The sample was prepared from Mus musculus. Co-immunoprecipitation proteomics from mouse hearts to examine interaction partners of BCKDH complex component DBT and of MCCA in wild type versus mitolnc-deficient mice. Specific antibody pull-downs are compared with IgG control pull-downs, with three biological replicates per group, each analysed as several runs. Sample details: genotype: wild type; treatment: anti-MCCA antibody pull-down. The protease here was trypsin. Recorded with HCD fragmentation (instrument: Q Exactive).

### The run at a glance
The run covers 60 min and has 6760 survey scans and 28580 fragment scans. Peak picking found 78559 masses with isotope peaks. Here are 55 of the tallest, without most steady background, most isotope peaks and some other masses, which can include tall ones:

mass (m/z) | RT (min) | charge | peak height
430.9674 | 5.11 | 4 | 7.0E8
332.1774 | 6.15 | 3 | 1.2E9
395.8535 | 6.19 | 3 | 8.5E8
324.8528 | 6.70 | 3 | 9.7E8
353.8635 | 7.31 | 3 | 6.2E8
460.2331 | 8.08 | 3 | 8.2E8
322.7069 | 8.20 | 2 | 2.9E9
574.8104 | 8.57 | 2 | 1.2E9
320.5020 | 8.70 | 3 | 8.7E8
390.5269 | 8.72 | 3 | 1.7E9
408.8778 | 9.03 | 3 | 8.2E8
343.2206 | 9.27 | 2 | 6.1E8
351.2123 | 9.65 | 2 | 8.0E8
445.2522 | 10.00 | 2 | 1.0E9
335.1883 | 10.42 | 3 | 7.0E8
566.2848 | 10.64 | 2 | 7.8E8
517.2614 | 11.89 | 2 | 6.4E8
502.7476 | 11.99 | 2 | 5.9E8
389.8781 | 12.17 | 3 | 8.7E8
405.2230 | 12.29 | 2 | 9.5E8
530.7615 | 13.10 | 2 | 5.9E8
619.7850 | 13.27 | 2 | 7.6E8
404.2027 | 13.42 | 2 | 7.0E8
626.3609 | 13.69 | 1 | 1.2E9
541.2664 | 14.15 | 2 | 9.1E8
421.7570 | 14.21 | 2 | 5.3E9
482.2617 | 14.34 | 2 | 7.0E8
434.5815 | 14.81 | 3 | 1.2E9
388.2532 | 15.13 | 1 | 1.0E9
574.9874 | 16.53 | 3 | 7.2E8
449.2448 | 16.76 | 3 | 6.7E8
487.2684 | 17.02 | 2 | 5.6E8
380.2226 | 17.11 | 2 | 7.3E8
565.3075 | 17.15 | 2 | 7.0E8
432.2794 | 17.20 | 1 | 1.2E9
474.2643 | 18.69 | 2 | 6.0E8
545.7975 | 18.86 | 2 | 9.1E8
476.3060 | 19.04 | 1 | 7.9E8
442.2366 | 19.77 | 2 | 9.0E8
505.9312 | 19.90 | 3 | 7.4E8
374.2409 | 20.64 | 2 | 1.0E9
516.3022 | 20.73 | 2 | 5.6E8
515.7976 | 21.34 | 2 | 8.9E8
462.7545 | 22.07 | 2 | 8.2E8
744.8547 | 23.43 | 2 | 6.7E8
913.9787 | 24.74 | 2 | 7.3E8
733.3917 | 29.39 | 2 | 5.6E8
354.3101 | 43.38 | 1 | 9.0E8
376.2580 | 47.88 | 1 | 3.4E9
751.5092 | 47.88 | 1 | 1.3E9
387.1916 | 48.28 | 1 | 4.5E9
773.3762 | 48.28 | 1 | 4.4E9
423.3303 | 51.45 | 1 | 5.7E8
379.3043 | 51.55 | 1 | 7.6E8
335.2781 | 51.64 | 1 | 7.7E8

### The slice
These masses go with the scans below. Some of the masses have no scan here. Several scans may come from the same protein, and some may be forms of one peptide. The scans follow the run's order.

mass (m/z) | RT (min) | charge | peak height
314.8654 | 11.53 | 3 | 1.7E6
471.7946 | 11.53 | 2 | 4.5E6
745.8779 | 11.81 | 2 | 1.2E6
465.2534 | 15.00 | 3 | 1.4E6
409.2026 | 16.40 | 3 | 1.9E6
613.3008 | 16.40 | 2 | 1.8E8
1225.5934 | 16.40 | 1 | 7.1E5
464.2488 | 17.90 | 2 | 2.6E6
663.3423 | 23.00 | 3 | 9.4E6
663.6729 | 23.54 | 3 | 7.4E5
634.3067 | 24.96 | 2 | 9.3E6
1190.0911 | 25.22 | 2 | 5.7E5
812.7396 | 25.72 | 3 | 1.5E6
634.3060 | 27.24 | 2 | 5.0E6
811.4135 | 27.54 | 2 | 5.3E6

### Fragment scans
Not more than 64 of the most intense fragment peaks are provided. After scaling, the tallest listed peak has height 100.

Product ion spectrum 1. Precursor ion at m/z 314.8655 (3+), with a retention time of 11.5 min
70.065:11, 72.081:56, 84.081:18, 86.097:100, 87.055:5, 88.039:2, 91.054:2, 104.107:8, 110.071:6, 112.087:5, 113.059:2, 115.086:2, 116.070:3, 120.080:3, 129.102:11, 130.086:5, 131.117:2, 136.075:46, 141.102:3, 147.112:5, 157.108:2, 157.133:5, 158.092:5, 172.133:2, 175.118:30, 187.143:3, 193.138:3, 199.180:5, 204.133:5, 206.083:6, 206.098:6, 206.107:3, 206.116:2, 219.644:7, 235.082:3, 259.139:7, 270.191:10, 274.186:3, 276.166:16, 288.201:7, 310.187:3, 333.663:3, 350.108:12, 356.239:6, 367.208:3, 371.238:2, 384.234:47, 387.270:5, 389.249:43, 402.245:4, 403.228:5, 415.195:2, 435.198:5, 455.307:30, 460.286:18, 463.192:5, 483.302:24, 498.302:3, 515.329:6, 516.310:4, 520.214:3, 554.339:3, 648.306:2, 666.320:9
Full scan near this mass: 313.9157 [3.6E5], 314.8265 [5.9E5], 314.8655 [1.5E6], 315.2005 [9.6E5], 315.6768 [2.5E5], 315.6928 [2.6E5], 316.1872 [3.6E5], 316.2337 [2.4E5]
Putative peptide: RLNVALTR 99%
Annotated peaks: 86.097 Imm-L/I | 72.081 Imm-V | 384.234 b3 | 389.249 y3 | 175.118 y1 | 455.307 a4 | 483.302 b4 | 460.286 y4 | 276.166 y2 | 270.191 b2 | 259.139 y2-NH3 | 356.239 a3 | 87.055 Imm-N | 112.087 Imm-R-NH3 | 158.092 y1-NH3 | 554.339 b5 | 367.208 b3-NH3 | 371.238 y3-H2O | 157.108 y1-H2O

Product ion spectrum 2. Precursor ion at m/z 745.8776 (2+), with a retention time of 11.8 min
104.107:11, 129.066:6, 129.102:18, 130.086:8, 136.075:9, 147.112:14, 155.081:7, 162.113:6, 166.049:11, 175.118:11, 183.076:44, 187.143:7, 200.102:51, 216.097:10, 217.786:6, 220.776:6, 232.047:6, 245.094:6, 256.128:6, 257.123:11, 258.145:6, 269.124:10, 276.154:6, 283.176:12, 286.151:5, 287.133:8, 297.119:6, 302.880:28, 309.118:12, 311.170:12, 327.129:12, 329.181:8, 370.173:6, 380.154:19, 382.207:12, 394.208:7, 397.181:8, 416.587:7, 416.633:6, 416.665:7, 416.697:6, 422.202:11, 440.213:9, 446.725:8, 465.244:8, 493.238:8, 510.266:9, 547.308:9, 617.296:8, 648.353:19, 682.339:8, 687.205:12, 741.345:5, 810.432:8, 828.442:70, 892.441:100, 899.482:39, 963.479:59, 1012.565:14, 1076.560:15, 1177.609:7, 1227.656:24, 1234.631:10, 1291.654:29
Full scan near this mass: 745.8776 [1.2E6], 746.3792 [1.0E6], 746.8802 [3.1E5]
Putative peptide: AQGGTIAPM(+15.99)TGTIEK 85% or AQGGTIAP(+15.99)MTGTIEK 15%
Same sequence; the site is what is uncertain.
Annotated peaks (best match): 892.441 y8 | 828.442 y8-CH4SO | 963.479 y9 | 200.102 b2 | 183.076 b2-NH3 | 899.482 y9-CH4SO | 1291.654 y13 | 1227.656 y13-CH4SO | 648.353 y6 | 129.102 y1-H2O | 1076.560 y10 | 1012.565 y10-CH4SO | 147.112 y1 | 257.123 b3 | 216.097 int. GGT | 1234.631 y12 | 510.266 b6-H2O | 547.308 y5 | 130.086 y1-NH3 | 329.181 int. GGTI | 397.181 b5-H2O | 446.725 y8++ | 617.296 int. PM(+15.99)TGTI | 1177.609 y11 | 245.094 int. PM(+15.99) | 276.154 y2 | 258.145 y2-H2O | 297.119 b4-NH3

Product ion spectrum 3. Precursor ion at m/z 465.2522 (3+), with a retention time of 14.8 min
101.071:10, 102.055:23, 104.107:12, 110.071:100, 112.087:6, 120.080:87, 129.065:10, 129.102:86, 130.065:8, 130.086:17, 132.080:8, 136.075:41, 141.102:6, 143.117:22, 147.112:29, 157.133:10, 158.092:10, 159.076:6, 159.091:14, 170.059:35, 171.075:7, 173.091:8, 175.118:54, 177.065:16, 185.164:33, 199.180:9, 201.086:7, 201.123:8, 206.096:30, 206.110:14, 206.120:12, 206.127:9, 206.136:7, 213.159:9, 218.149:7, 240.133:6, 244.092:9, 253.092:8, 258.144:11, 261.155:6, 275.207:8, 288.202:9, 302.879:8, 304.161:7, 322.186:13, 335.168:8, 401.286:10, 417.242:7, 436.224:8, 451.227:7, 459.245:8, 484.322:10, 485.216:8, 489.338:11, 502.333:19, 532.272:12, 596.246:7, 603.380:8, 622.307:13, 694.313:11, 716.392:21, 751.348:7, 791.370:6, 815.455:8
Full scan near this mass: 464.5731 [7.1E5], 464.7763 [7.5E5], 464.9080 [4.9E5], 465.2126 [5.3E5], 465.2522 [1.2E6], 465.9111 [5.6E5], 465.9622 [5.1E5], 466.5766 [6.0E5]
Putative peptide: (+42.01)-ASLHGGEPTTIIR 80%
Annotated peaks: 110.071 Imm-H | 175.118 y1 | 102.055 Imm-E | 502.333 y4 | 694.313 b7 | 401.286 y3 | 484.322 y4-H2O | 158.092 y1-NH3 | 244.092 int. GGE | 288.202 y2 | 459.245 parent-H2O+++ | 603.380 y5 | 173.091 a2 | 201.086 b2 | 451.227 b4 | 112.087 Imm-R-NH3 | 791.370 b8

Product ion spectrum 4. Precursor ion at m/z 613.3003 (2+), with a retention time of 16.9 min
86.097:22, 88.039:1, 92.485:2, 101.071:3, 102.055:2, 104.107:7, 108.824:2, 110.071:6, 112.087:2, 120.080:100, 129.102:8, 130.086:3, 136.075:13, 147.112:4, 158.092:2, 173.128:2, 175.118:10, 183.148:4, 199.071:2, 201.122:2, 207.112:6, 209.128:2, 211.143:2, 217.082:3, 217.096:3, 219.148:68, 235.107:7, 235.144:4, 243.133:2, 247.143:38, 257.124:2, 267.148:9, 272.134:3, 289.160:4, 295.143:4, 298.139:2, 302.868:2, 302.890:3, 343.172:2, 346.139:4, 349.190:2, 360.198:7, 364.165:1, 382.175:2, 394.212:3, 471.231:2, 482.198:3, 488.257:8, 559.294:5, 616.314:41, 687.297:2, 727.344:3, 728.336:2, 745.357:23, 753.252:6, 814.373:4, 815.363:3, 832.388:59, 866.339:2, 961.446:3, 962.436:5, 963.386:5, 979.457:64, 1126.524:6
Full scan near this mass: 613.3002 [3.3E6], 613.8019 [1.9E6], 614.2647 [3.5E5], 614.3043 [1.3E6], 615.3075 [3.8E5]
Putative peptide: VFFSEGAQANR 99%
Annotated peaks: 120.080 Imm-F | 219.148 a2 | 979.457 y9 | 832.388 y8 | 616.314 y6 | 247.143 b2 | 745.357 y7 | 175.118 y1 | 267.148 int. FF-CO | 488.257 y4 | 235.107 int. FS | 360.198 y3 | 1126.524 y10 | 207.112 int. FS-CO | 962.436 y9-NH3 | 559.294 y5 | 814.373 y8-H2O | 295.143 int. FF | 289.160 y2 | 217.096 int. FS-H2O | 727.344 y7-H2O | 101.071 Imm-Q | 815.363 y8-NH3 | 961.446 y9-H2O | 217.082 int. SE | 272.134 y2-NH3 | 394.212 b3 | 102.055 Imm-E | 199.071 int. SE-H2O | 471.231 y4-NH3 | 728.336 y7-NH3 | 158.092 y1-NH3 | 382.175 int. FFS | 257.124 int. GAQ | 112.087 Imm-R-NH3 | 343.172 y3-NH3 | 364.165 int. FFS-H2O

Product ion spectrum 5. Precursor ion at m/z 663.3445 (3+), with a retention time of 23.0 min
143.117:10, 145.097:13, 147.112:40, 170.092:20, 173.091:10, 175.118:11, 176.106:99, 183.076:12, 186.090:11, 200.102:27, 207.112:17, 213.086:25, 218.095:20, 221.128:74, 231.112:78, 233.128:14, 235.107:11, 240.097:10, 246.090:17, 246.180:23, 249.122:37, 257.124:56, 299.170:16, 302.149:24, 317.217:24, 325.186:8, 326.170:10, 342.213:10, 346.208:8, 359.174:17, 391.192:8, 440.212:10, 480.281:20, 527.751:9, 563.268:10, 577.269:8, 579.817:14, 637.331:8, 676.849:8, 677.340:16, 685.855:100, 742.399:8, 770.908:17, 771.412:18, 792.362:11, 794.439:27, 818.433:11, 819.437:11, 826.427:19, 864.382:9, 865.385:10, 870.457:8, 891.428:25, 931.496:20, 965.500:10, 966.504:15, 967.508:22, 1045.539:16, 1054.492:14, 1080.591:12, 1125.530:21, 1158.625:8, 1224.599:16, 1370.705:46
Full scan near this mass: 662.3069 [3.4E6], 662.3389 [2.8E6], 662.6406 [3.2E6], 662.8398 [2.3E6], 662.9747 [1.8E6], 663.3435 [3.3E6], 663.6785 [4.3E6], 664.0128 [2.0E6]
Putative peptide: FTAQGLPDLNHSQVYAVK 99%
Annotated peaks: 685.855 y12++ | 231.112 b2-H2O | 221.128 a2 | 257.124 int. AQG | 1370.705 y12 | 147.112 y1 | 249.122 b2 | 200.102 int. AQ | 794.439 y7 | 213.086 int. PD | 302.149 b3-H2O | 317.217 y3 | 246.180 y2 | 931.496 y8 | 480.281 y4 | 826.427 y15-NH3++ | 771.412 y14++ 13C | 770.908 y14++ | 207.112 int. YA-CO | 299.170 int. QGL | 1045.539 y9 | 677.340 y12-NH3++ | 579.817 y10++ | 145.097 int. TA-CO | 235.107 int. YA | 440.212 int. PDLN | 173.091 int. TA | 326.170 int. LPD | 577.269 int. PDLNH | 1158.625 y10 | 870.457 y16++ | 676.849 y12-H2O++ | 742.399 y13++ | 637.331 y11++

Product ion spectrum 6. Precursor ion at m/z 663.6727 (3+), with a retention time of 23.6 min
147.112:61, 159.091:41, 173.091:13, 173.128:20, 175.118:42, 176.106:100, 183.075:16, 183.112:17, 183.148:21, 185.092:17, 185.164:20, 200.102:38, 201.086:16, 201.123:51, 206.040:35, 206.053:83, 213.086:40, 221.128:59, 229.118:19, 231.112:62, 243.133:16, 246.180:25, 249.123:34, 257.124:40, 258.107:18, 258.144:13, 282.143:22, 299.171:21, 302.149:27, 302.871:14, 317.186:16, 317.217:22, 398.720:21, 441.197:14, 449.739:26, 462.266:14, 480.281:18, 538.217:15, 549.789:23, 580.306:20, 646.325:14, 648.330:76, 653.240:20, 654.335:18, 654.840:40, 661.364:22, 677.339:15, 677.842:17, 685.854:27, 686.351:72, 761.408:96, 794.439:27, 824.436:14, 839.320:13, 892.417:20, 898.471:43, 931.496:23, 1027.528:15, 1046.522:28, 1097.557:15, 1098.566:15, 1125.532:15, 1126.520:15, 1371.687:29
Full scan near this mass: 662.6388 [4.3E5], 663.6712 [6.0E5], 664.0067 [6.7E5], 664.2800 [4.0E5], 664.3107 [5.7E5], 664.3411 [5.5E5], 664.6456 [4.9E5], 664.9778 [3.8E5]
Against scan 5, the neutral mass is about 0.98 Da heavier. Shared peaks include that scan's b2, y1, y2, y3, y4, y7 and y8. Shifted by that mass, divided by the ion's charge: that scan's y9 to 1046.522, y10++ to 580.306, y12 to 1371.687, y12++ to 686.351.
Putative peptide: FTAQGLPDLN(+0.98)HSQVYAVK 98%
Annotated peaks: 686.351 y12++ | 231.112 b2-H2O | 147.112 y1 | 221.128 a2 | 257.124 int. AQG | 249.123 b2 | 1371.687 y12 | 1046.522 y9 | 302.149 b3-H2O | 794.439 y7 | 246.180 y2 | 931.496 y8 | 317.217 y3 | 299.171 int. QGL | 580.306 y10++ | 480.281 y4 | 677.842 y12-H2O++ 13C | 677.339 y12-H2O++ | 462.266 y4-H2O | 441.197 int. PDLN(+0.98)

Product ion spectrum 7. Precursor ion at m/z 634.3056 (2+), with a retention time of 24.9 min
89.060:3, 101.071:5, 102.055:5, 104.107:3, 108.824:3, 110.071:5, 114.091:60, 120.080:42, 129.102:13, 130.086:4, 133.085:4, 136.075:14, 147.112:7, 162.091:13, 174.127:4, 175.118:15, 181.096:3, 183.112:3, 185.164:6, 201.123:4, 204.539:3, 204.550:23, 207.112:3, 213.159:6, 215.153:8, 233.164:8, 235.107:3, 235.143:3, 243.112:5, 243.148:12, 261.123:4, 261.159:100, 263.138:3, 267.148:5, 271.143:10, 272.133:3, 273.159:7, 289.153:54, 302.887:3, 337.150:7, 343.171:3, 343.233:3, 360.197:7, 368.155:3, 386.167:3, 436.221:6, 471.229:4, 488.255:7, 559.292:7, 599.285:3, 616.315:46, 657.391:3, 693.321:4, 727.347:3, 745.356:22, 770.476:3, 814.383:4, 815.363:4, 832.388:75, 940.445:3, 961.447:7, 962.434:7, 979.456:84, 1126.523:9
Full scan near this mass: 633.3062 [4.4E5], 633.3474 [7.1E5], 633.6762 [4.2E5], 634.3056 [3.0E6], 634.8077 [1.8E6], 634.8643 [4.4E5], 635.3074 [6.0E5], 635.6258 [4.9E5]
Relative to scan 4, this peptide measures about 42.01 Da heavier. Shared peaks include scan 4's y1, y3, y4, y5, y6, y7, y8 and y10. Moved by the same mass: scan 4's b2 to 289.153, b3 to 436.221.
Putative peptide: (+42.01)-VFFSEGAQANR 80%
Annotated peaks: 261.159 a2 | 979.456 b9 | 832.388 y8 | 114.091 a1 | 289.153 b2 | 616.315 y6 | 120.080 Imm-F | 745.356 y7 | 175.118 y1 | 271.143 b2-H2O | 1126.523 y10 | 559.292 y5 | 488.255 y4 | 360.197 y3 | 436.221 b3 | 101.071 Imm-Q | 102.055 Imm-E | 814.383 y8-H2O | 815.363 y8-NH3 | 471.229 y4-NH3 | 599.285 y6-NH3 | 727.347 y7-H2O | 272.133 y2-NH3 | 343.171 y3-NH3 | 235.107 int. FS | 207.112 int. FS-CO | 386.167 int. EGAQ

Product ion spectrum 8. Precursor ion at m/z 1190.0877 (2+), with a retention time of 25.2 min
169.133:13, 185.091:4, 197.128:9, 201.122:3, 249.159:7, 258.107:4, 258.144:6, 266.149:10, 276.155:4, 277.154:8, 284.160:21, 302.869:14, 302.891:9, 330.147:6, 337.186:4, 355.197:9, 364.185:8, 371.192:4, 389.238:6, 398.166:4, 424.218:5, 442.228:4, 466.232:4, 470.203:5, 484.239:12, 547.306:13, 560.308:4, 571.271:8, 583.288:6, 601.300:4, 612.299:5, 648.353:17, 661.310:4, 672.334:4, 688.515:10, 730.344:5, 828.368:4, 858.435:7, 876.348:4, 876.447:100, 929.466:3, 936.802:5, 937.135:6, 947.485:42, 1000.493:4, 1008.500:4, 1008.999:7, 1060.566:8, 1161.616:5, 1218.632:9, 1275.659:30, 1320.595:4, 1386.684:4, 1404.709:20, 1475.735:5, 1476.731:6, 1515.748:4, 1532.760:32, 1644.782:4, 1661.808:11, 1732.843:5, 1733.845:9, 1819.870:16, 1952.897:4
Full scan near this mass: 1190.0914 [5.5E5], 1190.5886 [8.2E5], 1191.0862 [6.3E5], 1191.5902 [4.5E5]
Relative to scan 2, the neutral mass is about 888.42 Da heavier. Recurring here: that scan's y2, y5 and y6.
Putative peptide: YLSPVSAEGAQ(+0.98)GGTIAPMTGTIEK 99%
Annotated peaks: 876.447 y8 | 947.485 y9 | 1532.760 y16 | 1275.659 y13 | 284.160 int. SPV | 1404.709 y14 | 648.353 y6 | 1819.870 y19 | 169.133 int. PV-CO | 547.306 y5 | 484.239 int. PVSAE | 1661.808 y17 | 266.149 int. SPV-H2O | 1218.632 y12 | 355.197 int. PVSA | 197.128 int. PV | 1733.845 y18 13C | 277.154 b2 | 364.185 b3 | 1060.566 y10 | 1008.999 y21++ 13C | 249.159 a2 | 858.435 y8-H2O | 258.144 y2-H2O | 389.238 y3 | 1476.731 y15 13C | 330.147 int. PMT | 1161.616 y11 | 1475.735 y15 | 1732.843 y18 | 258.107 int. AEG | 185.091 int. SP | 1008.500 y21++ | 1386.684 y14-H2O | 276.155 y2 | 1644.782 y17-NH3 | 560.308 b5 | 1515.748 y16-NH3 | 371.192 int. SPVS | 601.300 int. PMTGTI | 929.466 y9-H2O | 201.122 int. LS

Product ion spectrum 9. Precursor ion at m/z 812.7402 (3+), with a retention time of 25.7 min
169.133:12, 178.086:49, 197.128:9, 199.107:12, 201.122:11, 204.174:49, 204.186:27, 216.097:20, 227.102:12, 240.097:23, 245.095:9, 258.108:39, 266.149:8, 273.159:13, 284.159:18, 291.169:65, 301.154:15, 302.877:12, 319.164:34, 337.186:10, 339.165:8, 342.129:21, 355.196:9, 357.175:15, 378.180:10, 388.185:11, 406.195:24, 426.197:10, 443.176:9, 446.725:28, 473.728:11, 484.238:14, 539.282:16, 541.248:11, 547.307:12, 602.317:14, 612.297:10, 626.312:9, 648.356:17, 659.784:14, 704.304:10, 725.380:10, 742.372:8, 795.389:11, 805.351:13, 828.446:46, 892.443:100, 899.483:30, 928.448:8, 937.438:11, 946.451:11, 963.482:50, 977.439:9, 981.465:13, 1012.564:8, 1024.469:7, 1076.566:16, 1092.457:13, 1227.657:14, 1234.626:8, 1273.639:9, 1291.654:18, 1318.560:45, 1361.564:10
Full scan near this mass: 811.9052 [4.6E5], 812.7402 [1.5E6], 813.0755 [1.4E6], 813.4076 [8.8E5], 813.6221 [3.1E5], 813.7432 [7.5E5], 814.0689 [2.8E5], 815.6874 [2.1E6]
Compared with scan 2, the neutral mass is about 945.46 Da heavier. Recurring here: scan 2's y5, y6, y8, y8++, y9, y10, y12 and y13.
Putative peptide: (+42.01)-YLSPVSAEGAQGGTIAPM(+15.99)TGTIEK 85%
Annotated peaks: 892.443 y8 | 291.169 a2 | 963.482 y9 | 178.086 a1 | 828.446 y8-CH4SO | 258.108 int. AEG | 319.164 b2 | 899.483 y9-CH4SO | 446.725 y8++ | 406.195 b3 | 240.097 int. AEG-H2O | 216.097 int. GGT | 1291.654 y13 | 284.159 int. SPV | 648.356 y6 | 1076.566 y10 | 301.154 b2-H2O | 484.238 int. PVSAE | 1227.657 y13-CH4SO | 602.317 b5 | 547.307 y5 | 169.133 int. PV-CO | 946.451 b9 | 388.185 b3-H2O | 201.122 int. LS | 473.728 y9-NH3++ | 795.389 y7 | 197.128 int. PV | 355.196 int. PVSA | 245.095 int. PM(+15.99) | 1273.639 y13-H2O | 266.149 int. SPV-H2O | 742.372 b7-H2O | 1234.626 y12 | 928.448 b9-H2O | 1012.564 y10-CH4SO

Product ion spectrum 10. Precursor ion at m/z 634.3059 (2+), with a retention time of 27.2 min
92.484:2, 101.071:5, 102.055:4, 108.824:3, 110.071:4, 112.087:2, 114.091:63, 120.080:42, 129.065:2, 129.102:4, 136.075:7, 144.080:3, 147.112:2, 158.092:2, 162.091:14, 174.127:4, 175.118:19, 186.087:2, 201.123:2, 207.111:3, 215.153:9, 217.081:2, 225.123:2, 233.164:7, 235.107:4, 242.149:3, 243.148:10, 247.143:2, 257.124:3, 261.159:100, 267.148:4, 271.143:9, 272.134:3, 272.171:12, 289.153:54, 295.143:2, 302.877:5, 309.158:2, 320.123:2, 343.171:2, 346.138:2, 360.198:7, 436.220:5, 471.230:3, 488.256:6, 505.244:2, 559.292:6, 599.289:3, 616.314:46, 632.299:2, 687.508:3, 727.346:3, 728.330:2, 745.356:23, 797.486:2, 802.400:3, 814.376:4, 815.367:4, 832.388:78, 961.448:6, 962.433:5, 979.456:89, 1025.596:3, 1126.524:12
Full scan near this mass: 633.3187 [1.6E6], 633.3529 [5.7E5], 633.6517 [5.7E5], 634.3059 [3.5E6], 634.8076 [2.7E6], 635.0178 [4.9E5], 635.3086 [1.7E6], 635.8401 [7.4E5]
Compared with scan 4, the neutral mass is about 42.01 Da heavier. Recurring here: that scan's y1, y3, y4, y5, y6, y7, y8 and y10. Moved by the same mass: scan 4's b2 to 289.153, b3 to 436.220.
Putative peptide: (+42.01)-VFFSEGAQANR 85%
Annotated peaks: 261.159 a2 | 979.456 b9 | 832.388 y8 | 114.091 a1 | 289.153 b2 | 616.314 y6 | 120.080 Imm-F | 745.356 y7 | 175.118 y1 | 1126.524 y10 | 271.143 b2-H2O | 360.198 y3 | 488.256 y4 | 559.292 y5 | 101.071 Imm-Q | 436.220 b3 | 815.367 y8-NH3 | 267.148 int. FF-CO | 235.107 int. FS | 102.055 Imm-E | 814.376 y8-H2O | 207.111 int. FS-CO | 727.346 y7-H2O | 599.289 y6-NH3 | 272.134 y2-NH3 | 471.230 y4-NH3 | 257.124 int. GAQ | 112.087 Imm-R-NH3 | 217.081 int. SE | 158.092 y1-NH3 | 505.244 b4-H2O | 295.143 int. FF | 129.065 int. GA | 343.171 y3-NH3 | 728.330 y7-NH3 | 186.087 int. AN

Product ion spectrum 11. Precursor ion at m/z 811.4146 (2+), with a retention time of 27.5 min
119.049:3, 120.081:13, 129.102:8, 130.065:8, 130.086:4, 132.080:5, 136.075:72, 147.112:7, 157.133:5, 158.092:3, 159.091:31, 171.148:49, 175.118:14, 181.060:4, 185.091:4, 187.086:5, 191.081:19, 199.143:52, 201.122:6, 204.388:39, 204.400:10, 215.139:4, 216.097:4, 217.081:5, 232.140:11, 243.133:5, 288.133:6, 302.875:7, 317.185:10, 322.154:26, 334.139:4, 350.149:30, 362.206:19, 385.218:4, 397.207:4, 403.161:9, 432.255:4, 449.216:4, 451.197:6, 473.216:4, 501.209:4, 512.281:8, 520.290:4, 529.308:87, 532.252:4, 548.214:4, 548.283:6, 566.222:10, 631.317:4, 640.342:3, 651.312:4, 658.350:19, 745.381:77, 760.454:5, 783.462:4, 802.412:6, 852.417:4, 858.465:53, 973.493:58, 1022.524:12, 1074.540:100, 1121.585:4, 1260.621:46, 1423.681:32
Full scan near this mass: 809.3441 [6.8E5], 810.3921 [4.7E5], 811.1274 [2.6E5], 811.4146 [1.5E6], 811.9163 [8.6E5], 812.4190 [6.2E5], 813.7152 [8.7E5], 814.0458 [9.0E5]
Putative peptide: VVYWTDISEPSIGR 99%
Annotated peaks: 1074.540 y10 | 529.308 y5 | 745.381 y7 | 136.075 Imm-Y | 973.493 y9 | 858.465 y8 | 199.143 b2 | 171.148 a2 | 1260.621 y11 | 1423.681 y12 | 159.091 Imm-W | 350.149 int. YW | 322.154 int. YW-CO | 362.206 b3 | 658.350 y6 | 175.118 y1 | 232.140 y2 | 566.222 int. YWTD | 403.161 int. WTD | 512.281 y5-NH3 | 802.412 parent-H2O++ | 288.133 int. WT | 548.283 b4 | 451.197 int. YWT | 201.122 int. IS | 217.081 int. TD | 432.255 y4 | 185.091 int. PS | 449.216 int. VYW | 631.317 b5-H2O | 520.290 a4 | 640.342 y6-H2O | 158.092 y1-NH3

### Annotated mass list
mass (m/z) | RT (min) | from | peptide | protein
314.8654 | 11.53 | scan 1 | RLNVALTR | Upf1 (or a close relative)
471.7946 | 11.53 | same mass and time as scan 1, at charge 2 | RLNVALTR | Upf1 (or a close relative)
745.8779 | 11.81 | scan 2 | AQGGTIAPM(+15.99)TGTIEK (site uncertain) | Mccc1
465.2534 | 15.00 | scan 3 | (+42.01)-ASLHGGEPTTIIR (uncertain) | Nid1, if the peptide is right
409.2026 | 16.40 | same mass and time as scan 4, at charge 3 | VFFSEGAQANR | Mccc1
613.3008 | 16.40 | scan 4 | VFFSEGAQANR | Mccc1
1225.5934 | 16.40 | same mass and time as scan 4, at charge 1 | VFFSEGAQANR | Mccc1
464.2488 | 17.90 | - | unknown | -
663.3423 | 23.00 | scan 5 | FTAQGLPDLNHSQVYAVK | Upf1
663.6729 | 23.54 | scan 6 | FTAQGLPDLN(+0.98)HSQVYAVK | Upf1
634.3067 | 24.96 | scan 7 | (+42.01)-VFFSEGAQANR (uncertain) | Mccc1, if the peptide is right
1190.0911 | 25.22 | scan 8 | YLSPVSAEGAQ(+0.98)GGTIAPMTGTIEK | Mccc1
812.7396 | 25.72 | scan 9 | (+42.01)-YLSPVSAEGAQGGTIAPM(+15.99)TGTIEK | Mccc1
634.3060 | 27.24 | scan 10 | (+42.01)-VFFSEGAQANR | Mccc1
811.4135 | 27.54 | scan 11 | VVYWTDISEPSIGR | Nid1

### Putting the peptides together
- Scans 1, 5 and 6: 2 peptides of Regulator of nonsense transcripts 1 (Upf1, Q9EPU0). These scans cover residues 469-486 and 864-871 of its 1124 residues. 1 of the peptides could also come from a close relative.
- Scans 2, 4, 8, 9 and 10: 3 peptides of Methylcrotonoyl-CoA carboxylase subunit alpha, mitochondrial (Mccc1, Q99MR8). These scans cover residues 632-655 and 693-703 of its 717 residues. Scan 7 may belong here too.